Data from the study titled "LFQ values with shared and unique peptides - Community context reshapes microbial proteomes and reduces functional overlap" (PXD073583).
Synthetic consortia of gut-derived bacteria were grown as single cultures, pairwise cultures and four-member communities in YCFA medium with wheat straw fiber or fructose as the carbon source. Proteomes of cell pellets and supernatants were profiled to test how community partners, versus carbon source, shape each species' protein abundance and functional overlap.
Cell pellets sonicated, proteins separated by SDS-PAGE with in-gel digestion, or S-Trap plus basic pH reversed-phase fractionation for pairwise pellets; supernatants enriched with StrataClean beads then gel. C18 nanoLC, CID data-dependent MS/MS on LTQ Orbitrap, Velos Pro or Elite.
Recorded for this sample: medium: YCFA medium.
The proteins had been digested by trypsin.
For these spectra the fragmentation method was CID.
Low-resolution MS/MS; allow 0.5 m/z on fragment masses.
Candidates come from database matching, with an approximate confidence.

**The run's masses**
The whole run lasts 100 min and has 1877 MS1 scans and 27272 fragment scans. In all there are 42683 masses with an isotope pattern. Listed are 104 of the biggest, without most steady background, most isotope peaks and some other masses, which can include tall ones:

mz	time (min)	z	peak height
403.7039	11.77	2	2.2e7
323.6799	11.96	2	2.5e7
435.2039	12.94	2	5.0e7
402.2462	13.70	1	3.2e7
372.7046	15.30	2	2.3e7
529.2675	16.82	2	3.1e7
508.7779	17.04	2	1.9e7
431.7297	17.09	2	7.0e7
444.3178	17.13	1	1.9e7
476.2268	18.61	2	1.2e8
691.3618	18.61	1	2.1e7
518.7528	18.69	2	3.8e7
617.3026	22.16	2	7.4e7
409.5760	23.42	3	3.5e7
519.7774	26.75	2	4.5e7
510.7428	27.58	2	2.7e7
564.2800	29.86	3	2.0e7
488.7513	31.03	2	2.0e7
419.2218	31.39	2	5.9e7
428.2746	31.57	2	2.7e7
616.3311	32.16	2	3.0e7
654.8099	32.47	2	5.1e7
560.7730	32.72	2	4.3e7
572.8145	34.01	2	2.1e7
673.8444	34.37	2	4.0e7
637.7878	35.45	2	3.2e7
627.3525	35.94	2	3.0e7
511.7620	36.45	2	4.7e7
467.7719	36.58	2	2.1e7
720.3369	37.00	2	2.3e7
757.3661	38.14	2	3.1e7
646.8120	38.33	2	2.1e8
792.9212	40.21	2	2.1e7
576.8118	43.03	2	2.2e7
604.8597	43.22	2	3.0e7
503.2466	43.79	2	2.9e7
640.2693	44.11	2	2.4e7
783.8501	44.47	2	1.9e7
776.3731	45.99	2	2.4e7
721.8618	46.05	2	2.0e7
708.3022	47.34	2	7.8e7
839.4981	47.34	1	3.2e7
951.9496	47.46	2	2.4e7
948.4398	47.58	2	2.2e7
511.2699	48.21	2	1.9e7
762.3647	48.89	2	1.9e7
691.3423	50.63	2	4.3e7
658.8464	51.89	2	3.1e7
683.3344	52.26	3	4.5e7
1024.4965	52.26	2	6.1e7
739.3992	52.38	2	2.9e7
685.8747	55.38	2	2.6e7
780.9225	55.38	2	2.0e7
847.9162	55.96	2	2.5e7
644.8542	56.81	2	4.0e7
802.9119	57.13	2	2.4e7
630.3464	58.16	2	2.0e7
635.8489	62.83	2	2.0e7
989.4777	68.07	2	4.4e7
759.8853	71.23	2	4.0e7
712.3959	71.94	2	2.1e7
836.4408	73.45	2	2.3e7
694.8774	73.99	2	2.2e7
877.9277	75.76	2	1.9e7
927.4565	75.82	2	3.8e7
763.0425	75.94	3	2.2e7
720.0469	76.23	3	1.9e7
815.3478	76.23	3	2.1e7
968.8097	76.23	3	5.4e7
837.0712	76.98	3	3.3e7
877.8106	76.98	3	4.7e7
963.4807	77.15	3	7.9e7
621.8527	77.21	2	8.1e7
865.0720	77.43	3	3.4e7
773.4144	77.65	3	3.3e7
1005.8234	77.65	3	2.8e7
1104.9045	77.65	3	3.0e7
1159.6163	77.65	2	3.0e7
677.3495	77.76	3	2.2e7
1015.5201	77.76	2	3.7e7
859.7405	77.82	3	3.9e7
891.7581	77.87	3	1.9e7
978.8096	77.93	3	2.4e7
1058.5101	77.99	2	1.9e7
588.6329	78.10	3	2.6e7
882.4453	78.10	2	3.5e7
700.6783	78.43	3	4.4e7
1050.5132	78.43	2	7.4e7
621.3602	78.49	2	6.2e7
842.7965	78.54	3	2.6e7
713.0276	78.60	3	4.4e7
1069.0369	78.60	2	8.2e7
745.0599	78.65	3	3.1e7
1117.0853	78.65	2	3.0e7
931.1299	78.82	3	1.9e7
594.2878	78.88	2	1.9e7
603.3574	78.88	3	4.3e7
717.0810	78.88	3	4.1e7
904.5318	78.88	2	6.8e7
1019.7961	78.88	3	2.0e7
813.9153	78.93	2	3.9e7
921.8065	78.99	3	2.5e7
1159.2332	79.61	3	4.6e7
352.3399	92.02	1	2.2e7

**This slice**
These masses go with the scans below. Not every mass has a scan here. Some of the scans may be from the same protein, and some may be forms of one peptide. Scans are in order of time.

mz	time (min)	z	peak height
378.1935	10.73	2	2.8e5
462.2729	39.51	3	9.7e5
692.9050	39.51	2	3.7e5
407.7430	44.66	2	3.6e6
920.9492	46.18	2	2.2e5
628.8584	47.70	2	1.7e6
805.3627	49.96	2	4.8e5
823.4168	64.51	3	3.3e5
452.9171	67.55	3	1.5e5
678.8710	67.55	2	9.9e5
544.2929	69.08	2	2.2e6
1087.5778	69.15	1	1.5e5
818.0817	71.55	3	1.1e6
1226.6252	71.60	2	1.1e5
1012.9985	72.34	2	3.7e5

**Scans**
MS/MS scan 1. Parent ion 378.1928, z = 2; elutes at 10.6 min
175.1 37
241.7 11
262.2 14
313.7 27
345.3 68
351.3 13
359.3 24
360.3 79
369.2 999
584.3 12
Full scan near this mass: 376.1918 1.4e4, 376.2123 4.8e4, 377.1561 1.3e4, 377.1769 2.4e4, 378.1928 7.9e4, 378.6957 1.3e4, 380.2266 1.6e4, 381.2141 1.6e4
Peptide: EGSHGIR
P(correct): 0.90
From: Xaa-Pro aminopeptidase (SAMN02745229_03737, A0A1M6EIM7, Butyrivibrio fibrisolvens)
Interpreted peaks:
175.1 37 y1
241.7 11 n/a
262.2 14 n/a
313.7 27 y6^2+
345.3 68 y3
351.3 13 n/a
359.3 24 n/a
360.3 79 n/a
369.2 999 p-H2O^2+
584.3 12 n/a

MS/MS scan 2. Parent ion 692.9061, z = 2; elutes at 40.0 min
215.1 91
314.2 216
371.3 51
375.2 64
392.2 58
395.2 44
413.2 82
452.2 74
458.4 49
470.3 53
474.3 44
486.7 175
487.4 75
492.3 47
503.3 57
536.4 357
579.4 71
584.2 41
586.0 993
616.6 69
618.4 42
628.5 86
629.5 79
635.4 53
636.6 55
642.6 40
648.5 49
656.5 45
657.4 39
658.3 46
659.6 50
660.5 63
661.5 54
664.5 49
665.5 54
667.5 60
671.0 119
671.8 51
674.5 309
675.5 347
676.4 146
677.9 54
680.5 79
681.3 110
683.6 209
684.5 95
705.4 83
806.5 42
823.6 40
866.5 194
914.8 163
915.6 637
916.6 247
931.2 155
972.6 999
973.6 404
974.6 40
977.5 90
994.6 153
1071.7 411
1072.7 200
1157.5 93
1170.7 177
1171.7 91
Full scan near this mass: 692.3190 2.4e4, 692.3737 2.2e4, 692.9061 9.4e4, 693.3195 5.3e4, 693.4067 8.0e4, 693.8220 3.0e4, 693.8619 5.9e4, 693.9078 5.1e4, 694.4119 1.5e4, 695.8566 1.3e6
Peptide: TIVVGPISDEVKK
P(correct): 0.99
From: Xaa-Pro aminopeptidase (SAMN02745229_03737, A0A1M6EIM7, Butyrivibrio fibrisolvens)
Interpreted peaks:
215.1 91 b2
314.2 216 b3
371.3 51 n/a
375.2 64 n/a
392.2 58 n/a
395.2 44 b4-H2O
413.2 82 b4
452.2 74 n/a
458.4 49 y8^2+
470.3 53 b5
474.3 44 n/a
486.7 175 y9^2+
487.4 75 n/a
492.3 47 n/a
503.3 57 y4
536.4 357 y10^2+
579.4 71 n/a
584.2 41 n/a
586.0 993 y11^2+
616.6 69 n/a
618.4 42 y5
628.5 86 n/a
629.5 79 n/a
635.4 53 n/a
636.6 55 n/a
642.6 40 y12^2+
648.5 49 n/a
656.5 45 n/a
657.4 39 n/a
658.3 46 n/a
659.6 50 n/a
660.5 63 n/a
661.5 54 n/a
664.5 49 n/a
665.5 54 n/a
667.5 60 n/a
671.0 119 n/a
671.8 51 n/a
674.5 309 n/a
675.5 347 n/a
676.4 146 n/a
677.9 54 n/a
680.5 79 b7
681.3 110 n/a
683.6 209 n/a
684.5 95 n/a
705.4 83 y6
806.5 42 n/a
823.6 40 n/a
866.5 194 n/a
914.8 163 n/a
915.6 637 y8
916.6 247 y8 isotope
931.2 155 n/a
972.6 999 y9
973.6 404 y9 isotope
974.6 40 n/a
977.5 90 n/a
994.6 153 n/a
1071.7 411 y10
1072.7 200 y10 isotope
1157.5 93 n/a
1170.7 177 y11
1171.7 91 y11 isotope

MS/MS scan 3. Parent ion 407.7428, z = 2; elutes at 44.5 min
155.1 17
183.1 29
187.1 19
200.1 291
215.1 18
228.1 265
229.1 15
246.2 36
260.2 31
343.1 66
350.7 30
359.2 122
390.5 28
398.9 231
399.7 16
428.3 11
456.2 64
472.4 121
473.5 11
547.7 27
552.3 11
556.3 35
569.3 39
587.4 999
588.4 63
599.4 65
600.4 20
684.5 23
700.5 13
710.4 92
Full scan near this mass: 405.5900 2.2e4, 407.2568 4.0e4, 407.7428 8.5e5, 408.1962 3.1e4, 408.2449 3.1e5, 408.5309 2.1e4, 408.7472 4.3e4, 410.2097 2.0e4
Peptide: NLDILAR
P(correct): 0.99
From: Xaa-Pro aminopeptidase (SAMN02745229_03737, A0A1M6EIM7, Butyrivibrio fibrisolvens)
Interpreted peaks:
155.1 17 n/a
183.1 29 n/a
187.1 19 n/a
200.1 291 a2
215.1 18 n/a
228.1 265 b2
229.1 15 n/a
246.2 36 y2
260.2 31 n/a
343.1 66 b3
350.7 30 y6^2+
359.2 122 y3
390.5 28 n/a
398.9 231 p-H2O^2+
399.7 16 n/a
428.3 11 n/a
456.2 64 b4
472.4 121 y4
473.5 11 y4 isotope
547.7 27 n/a
552.3 11 n/a
556.3 35 n/a
569.3 39 n/a
587.4 999 y5
588.4 63 y5 isotope
599.4 65 n/a
600.4 20 n/a
684.5 23 n/a
700.5 13 n/a
710.4 92 n/a

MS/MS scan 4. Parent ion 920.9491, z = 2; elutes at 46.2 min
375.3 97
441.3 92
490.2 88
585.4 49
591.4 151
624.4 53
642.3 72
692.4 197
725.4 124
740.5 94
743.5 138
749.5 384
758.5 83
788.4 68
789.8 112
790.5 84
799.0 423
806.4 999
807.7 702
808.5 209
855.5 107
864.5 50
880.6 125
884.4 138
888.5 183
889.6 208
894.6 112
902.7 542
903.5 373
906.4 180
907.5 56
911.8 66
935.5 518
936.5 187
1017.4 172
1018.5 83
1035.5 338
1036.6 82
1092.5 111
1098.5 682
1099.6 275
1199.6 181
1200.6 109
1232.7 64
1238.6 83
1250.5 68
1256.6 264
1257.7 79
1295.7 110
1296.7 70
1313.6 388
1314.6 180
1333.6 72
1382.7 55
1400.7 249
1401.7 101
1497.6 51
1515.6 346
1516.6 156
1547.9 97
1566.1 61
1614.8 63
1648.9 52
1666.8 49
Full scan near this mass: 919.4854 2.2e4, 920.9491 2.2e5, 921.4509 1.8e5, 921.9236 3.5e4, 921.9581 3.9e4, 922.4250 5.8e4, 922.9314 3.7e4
Peptide: LLVDSGGTYEGGTTDVTR
P(correct): 0.99
From: Xaa-Pro aminopeptidase (SAMN02745229_03737, A0A1M6EIM7, Butyrivibrio fibrisolvens)
Interpreted peaks:
375.3 97 y3
441.3 92 b4
490.2 88 y4
585.4 49 b6
591.4 151 y5
624.4 53 b7-H2O
642.3 72 b7
692.4 197 y6
725.4 124 b8-H2O
740.5 94 n/a
743.5 138 b8
749.5 384 y7
758.5 83 y15^2+
788.4 68 y8-H2O
789.8 112 n/a
790.5 84 n/a
799.0 423 y16-H2O^2+
806.4 999 y8
807.7 702 y16^2+
808.5 209 n/a
855.5 107 y17-H2O^2+
864.5 50 y17^2+
880.6 125 n/a
884.4 138 n/a
888.5 183 b9-H2O
889.6 208 n/a
894.6 112 n/a
902.7 542 n/a
903.5 373 n/a
906.4 180 b9
907.5 56 b9 isotope
911.8 66 n/a
935.5 518 y9
936.5 187 y9 isotope
1017.4 172 b10-H2O
1018.5 83 b10-H2O isotope
1035.5 338 b10
1036.6 82 b10 isotope
1092.5 111 b11
1098.5 682 y10
1099.6 275 y10 isotope
1199.6 181 y11
1200.6 109 y11 isotope
1232.7 64 b13-H2O
1238.6 83 y12-H2O
1250.5 68 b13
1256.6 264 y12
1257.7 79 y12 isotope
1295.7 110 y13-H2O
1296.7 70 n/a
1313.6 388 y13
1314.6 180 y13 isotope
1333.6 72 b14-H2O
1382.7 55 y14-H2O
1400.7 249 y14
1401.7 101 y14 isotope
1497.6 51 y15-H2O
1515.6 346 y15
1516.6 156 y15 isotope
1547.9 97 n/a
1566.1 61 n/a
1614.8 63 y16
1648.9 52 b17-H2O
1666.8 49 b17

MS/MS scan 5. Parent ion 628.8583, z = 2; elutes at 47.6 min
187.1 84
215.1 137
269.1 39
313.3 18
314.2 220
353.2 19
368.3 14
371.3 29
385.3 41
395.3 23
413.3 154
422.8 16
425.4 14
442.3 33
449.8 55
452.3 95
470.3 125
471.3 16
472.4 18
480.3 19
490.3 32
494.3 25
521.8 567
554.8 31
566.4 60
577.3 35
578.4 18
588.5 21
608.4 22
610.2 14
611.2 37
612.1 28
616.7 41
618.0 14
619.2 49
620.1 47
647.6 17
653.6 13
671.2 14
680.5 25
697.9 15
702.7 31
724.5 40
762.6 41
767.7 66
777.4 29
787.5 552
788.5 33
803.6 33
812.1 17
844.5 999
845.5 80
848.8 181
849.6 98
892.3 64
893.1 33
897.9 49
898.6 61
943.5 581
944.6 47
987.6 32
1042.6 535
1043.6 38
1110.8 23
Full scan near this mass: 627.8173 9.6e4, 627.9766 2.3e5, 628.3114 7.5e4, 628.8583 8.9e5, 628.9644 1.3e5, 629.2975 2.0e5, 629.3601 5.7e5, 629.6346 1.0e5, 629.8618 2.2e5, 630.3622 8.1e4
Relative to scan 2, the neutral mass is about 128.10 Da lighter. The peaks in common include scan 2's b2, b3, b4, b5 and b7. Shifted by that mass: that scan's y5 to 490.3 (y4 here), y6 to 577.3 (y5 here), y8 to 787.5 (y7 here), y9 to 844.5 (y8 here), y10 to 943.5 (y9 here).
Peptide: TIVVGPISDEVK
P(correct): 0.99
From: Xaa-Pro aminopeptidase (SAMN02745229_03737, A0A1M6EIM7, Butyrivibrio fibrisolvens)
Interpreted peaks:
187.1 84 a2
215.1 137 b2
269.1 39 n/a
313.3 18 n/a
314.2 220 b3
353.2 19 n/a
368.3 14 n/a
371.3 29 n/a
385.3 41 a4
395.3 23 b4-H2O
413.3 154 b4
422.8 16 n/a
425.4 14 n/a
442.3 33 a5
449.8 55 n/a
452.3 95 b5-H2O
470.3 125 b5
471.3 16 b5 isotope
472.4 18 n/a
480.3 19 n/a
490.3 32 y4
494.3 25 n/a
521.8 567 y10^2+
554.8 31 n/a
566.4 60 n/a
577.3 35 y5
578.4 18 n/a
588.5 21 n/a
608.4 22 n/a
610.2 14 n/a
611.2 37 n/a
612.1 28 n/a
616.7 41 n/a
618.0 14 n/a
619.2 49 n/a
620.1 47 n/a
647.6 17 n/a
653.6 13 n/a
671.2 14 n/a
680.5 25 b7
697.9 15 n/a
702.7 31 n/a
724.5 40 n/a
762.6 41 n/a
767.7 66 n/a
777.4 29 n/a
787.5 552 y7
788.5 33 y7 isotope
803.6 33 n/a
812.1 17 n/a
844.5 999 y8
845.5 80 y8 isotope
848.8 181 n/a
849.6 98 n/a
892.3 64 n/a
893.1 33 n/a
897.9 49 n/a
898.6 61 n/a
943.5 581 y9
944.6 47 y9 isotope
987.6 32 n/a
1042.6 535 y10
1043.6 38 y10 isotope
1110.8 23 b11

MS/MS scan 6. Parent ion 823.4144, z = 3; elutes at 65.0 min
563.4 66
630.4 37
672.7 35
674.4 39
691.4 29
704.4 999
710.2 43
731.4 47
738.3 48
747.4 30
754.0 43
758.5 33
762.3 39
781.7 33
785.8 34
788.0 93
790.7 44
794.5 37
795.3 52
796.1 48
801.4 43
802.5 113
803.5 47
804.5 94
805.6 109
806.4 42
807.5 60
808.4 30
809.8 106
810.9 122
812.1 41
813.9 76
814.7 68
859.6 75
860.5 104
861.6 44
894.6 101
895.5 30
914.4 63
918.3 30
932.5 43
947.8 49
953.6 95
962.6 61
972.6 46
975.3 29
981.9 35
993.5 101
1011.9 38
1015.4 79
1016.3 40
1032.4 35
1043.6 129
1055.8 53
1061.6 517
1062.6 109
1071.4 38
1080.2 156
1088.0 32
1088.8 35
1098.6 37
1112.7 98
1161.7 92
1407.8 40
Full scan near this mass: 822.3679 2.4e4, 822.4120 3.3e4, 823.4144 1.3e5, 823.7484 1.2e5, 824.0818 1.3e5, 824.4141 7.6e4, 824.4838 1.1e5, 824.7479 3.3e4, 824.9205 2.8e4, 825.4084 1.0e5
Peptide: EGLKEYELVPGM[+15.9949]IVSDEPGVYK
P(correct): 0.90
From: Xaa-Pro aminopeptidase (SAMN02745229_03737, A0A1M6EIM7, Butyrivibrio fibrisolvens)
Interpreted peaks:
563.4 66 y5
630.4 37 n/a
672.7 35 n/a
674.4 39 y6-H2O
691.4 29 n/a
704.4 999 y13^2+
710.2 43 n/a
731.4 47 n/a
738.3 48 n/a
747.4 30 n/a
754.0 43 y14^2+
758.5 33 n/a
762.3 39 n/a
781.7 33 n/a
785.8 34 n/a
788.0 93 b14^2+
790.7 44 n/a
794.5 37 n/a
795.3 52 n/a
796.1 48 n/a
801.4 43 n/a
802.5 113 n/a
803.5 47 n/a
804.5 94 n/a
805.6 109 n/a
806.4 42 n/a
807.5 60 y7
808.4 30 y7 isotope
809.8 106 n/a
810.9 122 y15^2+
812.1 41 n/a
813.9 76 n/a
814.7 68 n/a
859.6 75 n/a
860.5 104 n/a
861.6 44 n/a
894.6 101 y8
895.5 30 y8 isotope
914.4 63 n/a
918.3 30 n/a
932.5 43 n/a
947.8 49 n/a
953.6 95 b17^2+
962.6 61 b8
972.6 46 n/a
975.3 29 n/a
981.9 35 n/a
993.5 101 y9
1011.9 38 n/a
1015.4 79 n/a
1016.3 40 n/a
1032.4 35 n/a
1043.6 129 b9-H2O
1055.8 53 n/a
1061.6 517 b9
1062.6 109 b9 isotope
1071.4 38 n/a
1080.2 156 b20^2+
1088.0 32 n/a
1088.8 35 n/a
1098.6 37 n/a
1112.7 98 n/a
1161.7 92 b21^2+
1407.8 40 y13

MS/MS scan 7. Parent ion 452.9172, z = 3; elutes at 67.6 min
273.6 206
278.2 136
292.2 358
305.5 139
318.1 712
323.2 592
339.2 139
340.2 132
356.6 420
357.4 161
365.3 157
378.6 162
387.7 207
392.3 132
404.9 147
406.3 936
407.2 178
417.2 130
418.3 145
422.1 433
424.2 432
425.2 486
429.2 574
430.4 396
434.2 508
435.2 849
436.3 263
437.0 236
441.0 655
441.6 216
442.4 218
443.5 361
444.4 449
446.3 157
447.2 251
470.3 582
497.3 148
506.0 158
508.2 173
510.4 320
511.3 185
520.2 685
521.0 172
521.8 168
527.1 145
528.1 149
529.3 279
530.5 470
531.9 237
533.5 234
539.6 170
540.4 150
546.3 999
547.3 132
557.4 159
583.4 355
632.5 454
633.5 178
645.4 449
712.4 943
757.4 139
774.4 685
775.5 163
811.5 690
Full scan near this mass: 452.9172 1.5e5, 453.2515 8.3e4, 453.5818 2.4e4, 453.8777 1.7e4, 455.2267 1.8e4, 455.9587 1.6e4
Peptide: IENIIEVVEGNK
P(correct): 0.99
From: Xaa-Pro aminopeptidase (SAMN02745229_03737, A0A1M6EIM7, Butyrivibrio fibrisolvens)
Interpreted peaks:
273.6 206 n/a
278.2 136 n/a
292.2 358 n/a
305.5 139 n/a
318.1 712 y3
323.2 592 y6^2+
339.2 139 b3-H2O
340.2 132 n/a
356.6 420 b6^2+
357.4 161 n/a
365.3 157 n/a
378.6 162 n/a
387.7 207 y7^2+
392.3 132 n/a
404.9 147 n/a
406.3 936 b7^2+
407.2 178 n/a
417.2 130 n/a
418.3 145 n/a
422.1 433 n/a
424.2 432 n/a
425.2 486 n/a
429.2 574 n/a
430.4 396 n/a
434.2 508 n/a
435.2 849 n/a
436.3 263 n/a
437.0 236 n/a
441.0 655 n/a
441.6 216 n/a
442.4 218 n/a
443.5 361 n/a
444.4 449 y8^2+
446.3 157 n/a
447.2 251 y4
470.3 582 b4
497.3 148 n/a
506.0 158 n/a
508.2 173 n/a
510.4 320 n/a
511.3 185 n/a
520.2 685 b9^2+
521.0 172 n/a
521.8 168 n/a
527.1 145 n/a
528.1 149 n/a
529.3 279 n/a
530.5 470 n/a
531.9 237 n/a
533.5 234 n/a
539.6 170 n/a
540.4 150 n/a
546.3 999 y5
547.3 132 y5 isotope
557.4 159 n/a
583.4 355 b5
632.5 454 n/a
633.5 178 n/a
645.4 449 y6
712.4 943 b6
757.4 139 n/a
774.4 685 y7
775.5 163 y7 isotope
811.5 690 b7

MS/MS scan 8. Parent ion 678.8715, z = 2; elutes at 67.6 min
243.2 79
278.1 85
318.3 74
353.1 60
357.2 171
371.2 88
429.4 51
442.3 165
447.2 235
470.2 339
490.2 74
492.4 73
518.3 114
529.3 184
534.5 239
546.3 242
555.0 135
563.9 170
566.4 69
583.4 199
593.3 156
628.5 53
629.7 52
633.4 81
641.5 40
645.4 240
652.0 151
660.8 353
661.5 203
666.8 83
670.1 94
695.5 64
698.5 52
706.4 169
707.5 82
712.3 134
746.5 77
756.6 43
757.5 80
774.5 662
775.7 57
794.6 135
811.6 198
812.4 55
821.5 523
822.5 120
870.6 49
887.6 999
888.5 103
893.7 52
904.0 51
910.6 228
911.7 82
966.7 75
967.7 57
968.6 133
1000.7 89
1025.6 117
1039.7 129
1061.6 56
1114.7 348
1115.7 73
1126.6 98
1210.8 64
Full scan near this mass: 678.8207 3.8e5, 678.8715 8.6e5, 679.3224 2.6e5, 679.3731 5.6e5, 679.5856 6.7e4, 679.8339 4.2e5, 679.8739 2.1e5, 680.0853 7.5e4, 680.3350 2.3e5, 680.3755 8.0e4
Same neutral mass as scan 7, in a different charge state and at about the same time. Shared peaks include that scan's b5, b6, b7, y3, y4, y5, y6 and y7.
Peptide: IENIIEVVEGNK
P(correct): 0.99
From: Xaa-Pro aminopeptidase (SAMN02745229_03737, A0A1M6EIM7, Butyrivibrio fibrisolvens)
Interpreted peaks:
243.2 79 n/a
278.1 85 n/a
318.3 74 y3
353.1 60 n/a
357.2 171 b3
371.2 88 n/a
429.4 51 y4-H2O
442.3 165 a4
447.2 235 y4
470.2 339 b4
490.2 74 n/a
492.4 73 n/a
518.3 114 n/a
529.3 184 y5-NH3
534.5 239 n/a
546.3 242 y5
555.0 135 n/a
563.9 170 n/a
566.4 69 b5-NH3
583.4 199 b5
593.3 156 n/a
628.5 53 y6-NH3
629.7 52 n/a
633.4 81 n/a
641.5 40 n/a
645.4 240 y6
652.0 151 n/a
660.8 353 n/a
661.5 203 n/a
666.8 83 n/a
670.1 94 p-H2O^2+
695.5 64 b6-NH3
698.5 52 n/a
706.4 169 n/a
707.5 82 n/a
712.3 134 b6
746.5 77 n/a
756.6 43 n/a
757.5 80 y7-NH3
774.5 662 y7
775.7 57 n/a
794.6 135 b7-NH3
811.6 198 b7
812.4 55 b7 isotope
821.5 523 n/a
822.5 120 n/a
870.6 49 y8-NH3
887.6 999 y8
888.5 103 y8 isotope
893.7 52 b8-NH3
904.0 51 n/a
910.6 228 b8
911.7 82 b8 isotope
966.7 75 n/a
967.7 57 n/a
968.6 133 n/a
1000.7 89 y9
1025.6 117 n/a
1039.7 129 b9
1061.6 56 n/a
1114.7 348 y10
1115.7 73 y10 isotope
1126.6 98 n/a
1210.8 64 b11

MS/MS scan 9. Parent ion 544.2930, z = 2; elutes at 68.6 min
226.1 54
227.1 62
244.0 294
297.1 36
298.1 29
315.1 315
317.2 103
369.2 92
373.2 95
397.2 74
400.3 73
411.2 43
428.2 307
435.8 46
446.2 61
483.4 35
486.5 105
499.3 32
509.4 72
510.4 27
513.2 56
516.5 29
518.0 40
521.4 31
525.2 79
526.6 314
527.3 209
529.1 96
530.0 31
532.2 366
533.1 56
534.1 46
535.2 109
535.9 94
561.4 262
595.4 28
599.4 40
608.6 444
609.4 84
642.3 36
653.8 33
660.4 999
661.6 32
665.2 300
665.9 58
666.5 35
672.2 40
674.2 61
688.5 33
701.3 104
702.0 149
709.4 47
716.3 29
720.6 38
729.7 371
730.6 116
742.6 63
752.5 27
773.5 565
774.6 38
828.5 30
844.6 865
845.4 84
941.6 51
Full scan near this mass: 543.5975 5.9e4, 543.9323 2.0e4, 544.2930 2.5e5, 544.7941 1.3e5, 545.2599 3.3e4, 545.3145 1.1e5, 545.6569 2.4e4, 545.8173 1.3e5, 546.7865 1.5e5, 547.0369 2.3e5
Peptide: DQAIVDWLK
P(correct): 0.99
From: Xaa-Pro aminopeptidase (SAMN02745229_03737, A0A1M6EIM7, Butyrivibrio fibrisolvens)
Interpreted peaks:
226.1 54 b2-H2O
227.1 62 b2-NH3
244.0 294 b2
297.1 36 b3-H2O
298.1 29 n/a
315.1 315 b3
317.2 103 n/a
369.2 92 n/a
373.2 95 n/a
397.2 74 n/a
400.3 73 n/a
411.2 43 b4-NH3
428.2 307 b4
435.8 46 n/a
446.2 61 y3
483.4 35 n/a
486.5 105 n/a
499.3 32 a5
509.4 72 b5-H2O
510.4 27 n/a
513.2 56 n/a
516.5 29 n/a
518.0 40 n/a
521.4 31 n/a
525.2 79 n/a
526.6 314 n/a
527.3 209 b5
529.1 96 n/a
530.0 31 n/a
532.2 366 n/a
533.1 56 n/a
534.1 46 n/a
535.2 109 p-H2O^2+
535.9 94 n/a
561.4 262 y4
595.4 28 n/a
599.4 40 n/a
608.6 444 n/a
609.4 84 n/a
642.3 36 b6
653.8 33 n/a
660.4 999 y5
661.6 32 y5 isotope
665.2 300 n/a
665.9 58 n/a
666.5 35 n/a
672.2 40 n/a
674.2 61 n/a
688.5 33 n/a
701.3 104 n/a
702.0 149 n/a
709.4 47 n/a
716.3 29 n/a
720.6 38 n/a
729.7 371 n/a
730.6 116 n/a
742.6 63 n/a
752.5 27 n/a
773.5 565 y6
774.6 38 y6 isotope
828.5 30 b7
844.6 865 y7
845.4 84 y7 isotope
941.6 51 b8

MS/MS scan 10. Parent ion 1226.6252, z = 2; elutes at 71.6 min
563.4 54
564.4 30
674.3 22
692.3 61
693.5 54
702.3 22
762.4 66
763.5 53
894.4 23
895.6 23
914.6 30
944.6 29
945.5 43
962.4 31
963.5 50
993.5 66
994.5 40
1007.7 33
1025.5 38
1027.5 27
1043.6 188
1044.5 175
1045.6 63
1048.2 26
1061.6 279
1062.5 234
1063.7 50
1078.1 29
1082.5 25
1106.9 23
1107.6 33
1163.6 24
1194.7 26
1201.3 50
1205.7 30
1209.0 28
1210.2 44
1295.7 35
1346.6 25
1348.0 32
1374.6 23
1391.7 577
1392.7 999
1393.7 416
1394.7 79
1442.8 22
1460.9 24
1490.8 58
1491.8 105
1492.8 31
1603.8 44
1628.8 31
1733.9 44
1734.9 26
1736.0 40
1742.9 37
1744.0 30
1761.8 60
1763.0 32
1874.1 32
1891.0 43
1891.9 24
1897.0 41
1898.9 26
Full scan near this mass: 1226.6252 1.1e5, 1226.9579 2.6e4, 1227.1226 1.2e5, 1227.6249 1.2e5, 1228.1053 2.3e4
Relative to scan 6, the neutral mass is about 15.99 Da lighter. Shared peaks include that scan's b8, b9, y5, y8 and y9. Shifted by that mass: scan 6's y13 to 1391.7.
Peptide: EGLKEYELVPGMIVSDEPGVYK
P(correct): 0.90
From: Xaa-Pro aminopeptidase (SAMN02745229_03737, A0A1M6EIM7, Butyrivibrio fibrisolvens)
Interpreted peaks:
563.4 54 y5
564.4 30 n/a
674.3 22 y6-H2O
692.3 61 n/a
693.5 54 n/a
702.3 22 b6-H2O
762.4 66 n/a
763.5 53 n/a
894.4 23 y8
895.6 23 n/a
914.6 30 n/a
944.6 29 b8-H2O
945.5 43 b8-NH3
962.4 31 b8
963.5 50 n/a
993.5 66 y9
994.5 40 y9 isotope
1007.7 33 n/a
1025.5 38 n/a
1027.5 27 n/a
1043.6 188 b9-H2O
1044.5 175 n/a
1045.6 63 n/a
1048.2 26 n/a
1061.6 279 b9
1062.5 234 b9 isotope
1063.7 50 n/a
1078.1 29 n/a
1082.5 25 n/a
1106.9 23 n/a
1107.6 33 n/a
1163.6 24 n/a
1194.7 26 n/a
1201.3 50 n/a
1205.7 30 n/a
1209.0 28 n/a
1210.2 44 n/a
1295.7 35 n/a
1346.6 25 b12
1348.0 32 n/a
1374.6 23 y13-NH3
1391.7 577 y13
1392.7 999 n/a
1393.7 416 n/a
1394.7 79 n/a
1442.8 22 b13-NH3
1460.9 24 n/a
1490.8 58 y14
1491.8 105 n/a
1492.8 31 n/a
1603.8 44 y15
1628.8 31 b15-NH3
1733.9 44 n/a
1734.9 26 n/a
1736.0 40 n/a
1742.9 37 b16-H2O
1744.0 30 n/a
1761.8 60 n/a
1763.0 32 n/a
1874.1 32 n/a
1891.0 43 n/a
1891.9 24 n/a
1897.0 41 n/a
1898.9 26 n/a

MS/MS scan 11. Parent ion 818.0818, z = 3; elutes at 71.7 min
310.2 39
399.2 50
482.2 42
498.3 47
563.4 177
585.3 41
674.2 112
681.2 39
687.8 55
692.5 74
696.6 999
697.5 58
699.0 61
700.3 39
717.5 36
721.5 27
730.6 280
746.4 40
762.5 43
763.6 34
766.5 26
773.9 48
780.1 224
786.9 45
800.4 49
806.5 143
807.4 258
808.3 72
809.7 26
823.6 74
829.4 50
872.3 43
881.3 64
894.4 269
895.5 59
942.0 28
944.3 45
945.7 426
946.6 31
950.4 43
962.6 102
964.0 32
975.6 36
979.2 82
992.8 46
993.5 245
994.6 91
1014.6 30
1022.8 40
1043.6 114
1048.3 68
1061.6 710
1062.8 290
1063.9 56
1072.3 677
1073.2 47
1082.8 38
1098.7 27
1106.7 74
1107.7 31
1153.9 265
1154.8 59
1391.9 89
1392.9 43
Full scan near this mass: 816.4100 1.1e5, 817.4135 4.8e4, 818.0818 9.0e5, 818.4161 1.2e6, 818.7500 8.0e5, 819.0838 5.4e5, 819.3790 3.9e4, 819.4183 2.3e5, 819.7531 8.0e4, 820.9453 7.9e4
The same neutral mass as scan 10, in a different charge state and at about the same time. Recurring here: that scan's b8, b9, y5, y8, y9 and y13.
Peptide: EGLKEYELVPGMIVSDEPGVYK
P(correct): 0.99
From: Xaa-Pro aminopeptidase (SAMN02745229_03737, A0A1M6EIM7, Butyrivibrio fibrisolvens)
Interpreted peaks:
310.2 39 y2
399.2 50 n/a
482.2 42 n/a
498.3 47 n/a
563.4 177 y5
585.3 41 n/a
674.2 112 b12^2+
681.2 39 n/a
687.8 55 n/a
692.5 74 y6
696.6 999 y13^2+
697.5 58 n/a
699.0 61 n/a
700.3 39 n/a
717.5 36 n/a
721.5 27 b13-H2O^2+
730.6 280 b13^2+
746.4 40 n/a
762.5 43 n/a
763.6 34 n/a
766.5 26 n/a
773.9 48 n/a
780.1 224 b14^2+
786.9 45 n/a
800.4 49 n/a
806.5 143 n/a
807.4 258 y7
808.3 72 y7 isotope
809.7 26 n/a
823.6 74 b15^2+
829.4 50 n/a
872.3 43 n/a
881.3 64 b16^2+
894.4 269 y8
895.5 59 y8 isotope
942.0 28 n/a
944.3 45 n/a
945.7 426 b17^2+
946.6 31 n/a
950.4 43 n/a
962.6 102 b8
964.0 32 n/a
975.6 36 y9-H2O
979.2 82 n/a
992.8 46 n/a
993.5 245 y9
994.6 91 y9 isotope
1014.6 30 n/a
1022.8 40 b19^2+
1043.6 114 b9-H2O
1048.3 68 n/a
1061.6 710 b9
1062.8 290 b9 isotope
1063.9 56 n/a
1072.3 677 b20^2+
1073.2 47 n/a
1082.8 38 n/a
1098.7 27 n/a
1106.7 74 y10
1107.7 31 y10 isotope
1153.9 265 b21^2+
1154.8 59 n/a
1391.9 89 y13
1392.9 43 y13 isotope

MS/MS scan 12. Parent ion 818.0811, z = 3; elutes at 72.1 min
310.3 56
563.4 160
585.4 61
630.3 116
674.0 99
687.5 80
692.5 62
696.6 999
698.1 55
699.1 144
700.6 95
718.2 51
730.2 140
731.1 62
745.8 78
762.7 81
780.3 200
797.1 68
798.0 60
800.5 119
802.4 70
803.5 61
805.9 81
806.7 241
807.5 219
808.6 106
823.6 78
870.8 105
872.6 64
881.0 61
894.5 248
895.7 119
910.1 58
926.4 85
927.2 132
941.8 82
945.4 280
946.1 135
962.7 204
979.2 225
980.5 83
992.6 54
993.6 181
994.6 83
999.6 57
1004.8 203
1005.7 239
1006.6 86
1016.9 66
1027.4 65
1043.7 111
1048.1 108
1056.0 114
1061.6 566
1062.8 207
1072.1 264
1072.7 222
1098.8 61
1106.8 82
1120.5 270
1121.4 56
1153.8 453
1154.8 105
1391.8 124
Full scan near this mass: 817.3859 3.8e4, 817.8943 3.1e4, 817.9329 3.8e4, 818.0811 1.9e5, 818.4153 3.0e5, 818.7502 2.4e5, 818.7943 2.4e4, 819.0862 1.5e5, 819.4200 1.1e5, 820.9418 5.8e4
The same precursor as scan 11 and at about the same time. Shared peaks include scan 11's y5, y6, y7, y8, y9, y10, y13 and y13^2+.
Peptide: EGLKEYELVPGMIVSDEPGVYK
P(correct): 0.99
From: Xaa-Pro aminopeptidase (SAMN02745229_03737, A0A1M6EIM7, Butyrivibrio fibrisolvens)
Interpreted peaks:
310.3 56 y2
563.4 160 y5
585.4 61 n/a
630.3 116 n/a
674.0 99 b12^2+
687.5 80 y13-H2O^2+
692.5 62 y6
696.6 999 y13^2+
698.1 55 n/a
699.1 144 n/a
700.6 95 n/a
718.2 51 n/a
730.2 140 n/a
731.1 62 n/a
745.8 78 n/a
762.7 81 n/a
780.3 200 b14^2+
797.1 68 n/a
798.0 60 n/a
800.5 119 n/a
802.4 70 n/a
803.5 61 n/a
805.9 81 n/a
806.7 241 n/a
807.5 219 y7
808.6 106 y7 isotope
823.6 78 b15^2+
870.8 105 n/a
872.6 64 n/a
881.0 61 b16^2+
894.5 248 y8
895.7 119 y8 isotope
910.1 58 n/a
926.4 85 n/a
927.2 132 n/a
941.8 82 n/a
945.4 280 n/a
946.1 135 n/a
962.7 204 b8
979.2 225 n/a
980.5 83 n/a
992.6 54 n/a
993.6 181 y9
994.6 83 y9 isotope
999.6 57 n/a
1004.8 203 n/a
1005.7 239 n/a
1006.6 86 n/a
1016.9 66 n/a
1027.4 65 n/a
1043.7 111 b9-H2O
1048.1 108 n/a
1056.0 114 n/a
1061.6 566 b9
1062.8 207 b9 isotope
1072.1 264 b20^2+
1072.7 222 n/a
1098.8 61 n/a
1106.8 82 y10
1120.5 270 n/a
1121.4 56 n/a
1153.8 453 b21^2+
1154.8 105 n/a
1391.8 124 y13

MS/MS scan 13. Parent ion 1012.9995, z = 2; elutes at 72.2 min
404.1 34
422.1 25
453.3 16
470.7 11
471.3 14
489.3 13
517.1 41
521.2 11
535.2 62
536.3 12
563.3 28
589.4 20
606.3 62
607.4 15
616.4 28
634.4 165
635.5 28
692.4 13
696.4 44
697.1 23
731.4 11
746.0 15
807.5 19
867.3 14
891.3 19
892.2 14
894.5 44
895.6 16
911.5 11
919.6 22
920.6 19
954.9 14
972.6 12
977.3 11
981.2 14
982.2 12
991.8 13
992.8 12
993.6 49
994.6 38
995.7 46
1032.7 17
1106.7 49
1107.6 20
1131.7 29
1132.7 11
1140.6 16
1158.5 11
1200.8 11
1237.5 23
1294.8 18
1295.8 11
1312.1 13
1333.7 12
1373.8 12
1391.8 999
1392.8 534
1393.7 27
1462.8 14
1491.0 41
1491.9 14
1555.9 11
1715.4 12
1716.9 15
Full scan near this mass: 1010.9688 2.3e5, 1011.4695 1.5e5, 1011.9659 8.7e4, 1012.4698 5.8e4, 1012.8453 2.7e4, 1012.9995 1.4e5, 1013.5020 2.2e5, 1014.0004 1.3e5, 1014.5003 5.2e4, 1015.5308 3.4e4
Compared with scan 12, the neutral mass is about 427.24 Da lighter. The peaks in common include scan 12's y5, y8, y9, y10, y13 and y13^2+. Shifted by that mass: scan 12's b8 to 535.2 (b4 here), b9 to 634.4 (b5 here).
Peptide: EYELVPGMIVSDEPGVYK
P(correct): 0.99
From: Xaa-Pro aminopeptidase (SAMN02745229_03737, A0A1M6EIM7, Butyrivibrio fibrisolvens)
Interpreted peaks:
404.1 34 b3-H2O
422.1 25 b3
453.3 16 n/a
470.7 11 n/a
471.3 14 n/a
489.3 13 n/a
517.1 41 b4-H2O
521.2 11 n/a
535.2 62 b4
536.3 12 b4 isotope
563.3 28 y5
589.4 20 n/a
606.3 62 a5
607.4 15 n/a
616.4 28 b5-H2O
634.4 165 b5
635.5 28 b5 isotope
692.4 13 n/a
696.4 44 y13^2+
697.1 23 n/a
731.4 11 n/a
746.0 15 n/a
807.5 19 n/a
867.3 14 n/a
891.3 19 n/a
892.2 14 n/a
894.5 44 y8
895.6 16 y8 isotope
911.5 11 n/a
919.6 22 b8
920.6 19 n/a
954.9 14 n/a
972.6 12 n/a
977.3 11 n/a
981.2 14 n/a
982.2 12 n/a
991.8 13 n/a
992.8 12 n/a
993.6 49 y9
994.6 38 y9 isotope
995.7 46 n/a
1032.7 17 n/a
1106.7 49 y10
1107.6 20 y10 isotope
1131.7 29 b10
1132.7 11 b10 isotope
1140.6 16 n/a
1158.5 11 n/a
1200.8 11 n/a
1237.5 23 y11
1294.8 18 n/a
1295.8 11 n/a
1312.1 13 n/a
1333.7 12 n/a
1373.8 12 n/a
1391.8 999 y13
1392.8 534 y13 isotope
1393.7 27 n/a
1462.8 14 n/a
1491.0 41 y14
1491.9 14 y14 isotope
1555.9 11 n/a
1715.4 12 n/a
1716.9 15 n/a

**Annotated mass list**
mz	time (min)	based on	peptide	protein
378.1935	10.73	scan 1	EGSHGIR	Xaa-Pro aminopeptidase (A0A1M6EIM7)
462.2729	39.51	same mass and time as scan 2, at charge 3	TIVVGPISDEVKK	Xaa-Pro aminopeptidase (A0A1M6EIM7)
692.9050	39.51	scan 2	TIVVGPISDEVKK	Xaa-Pro aminopeptidase (A0A1M6EIM7)
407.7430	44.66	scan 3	NLDILAR	Xaa-Pro aminopeptidase (A0A1M6EIM7)
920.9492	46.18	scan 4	LLVDSGGTYEGGTTDVTR	Xaa-Pro aminopeptidase (A0A1M6EIM7)
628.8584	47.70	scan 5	TIVVGPISDEVK	Xaa-Pro aminopeptidase (A0A1M6EIM7)
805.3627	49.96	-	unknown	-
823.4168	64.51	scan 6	EGLKEYELVPGM[+15.9949]IVSDEPGVYK	Xaa-Pro aminopeptidase (A0A1M6EIM7)
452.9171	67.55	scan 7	IENIIEVVEGNK	Xaa-Pro aminopeptidase (A0A1M6EIM7)
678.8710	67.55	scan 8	IENIIEVVEGNK	Xaa-Pro aminopeptidase (A0A1M6EIM7)
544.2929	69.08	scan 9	DQAIVDWLK	Xaa-Pro aminopeptidase (A0A1M6EIM7)
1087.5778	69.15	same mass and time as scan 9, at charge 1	DQAIVDWLK	Xaa-Pro aminopeptidase (A0A1M6EIM7)
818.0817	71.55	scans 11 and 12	EGLKEYELVPGMIVSDEPGVYK	Xaa-Pro aminopeptidase (A0A1M6EIM7)
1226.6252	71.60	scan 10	EGLKEYELVPGMIVSDEPGVYK	Xaa-Pro aminopeptidase (A0A1M6EIM7)
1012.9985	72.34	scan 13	EYELVPGMIVSDEPGVYK	Xaa-Pro aminopeptidase (A0A1M6EIM7)

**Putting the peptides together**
- Scans 1, 2, 3, 4, 5, 6, 7, 8, 9, 10, 11, 12 and 13: 9 peptides of Xaa-Pro aminopeptidase (SAMN02745229_03737, A0A1M6EIM7, Butyrivibrio fibrisolvens). These scans cover residues 412-442, 467-473, 510-550 and 602-610 of its 618 residues.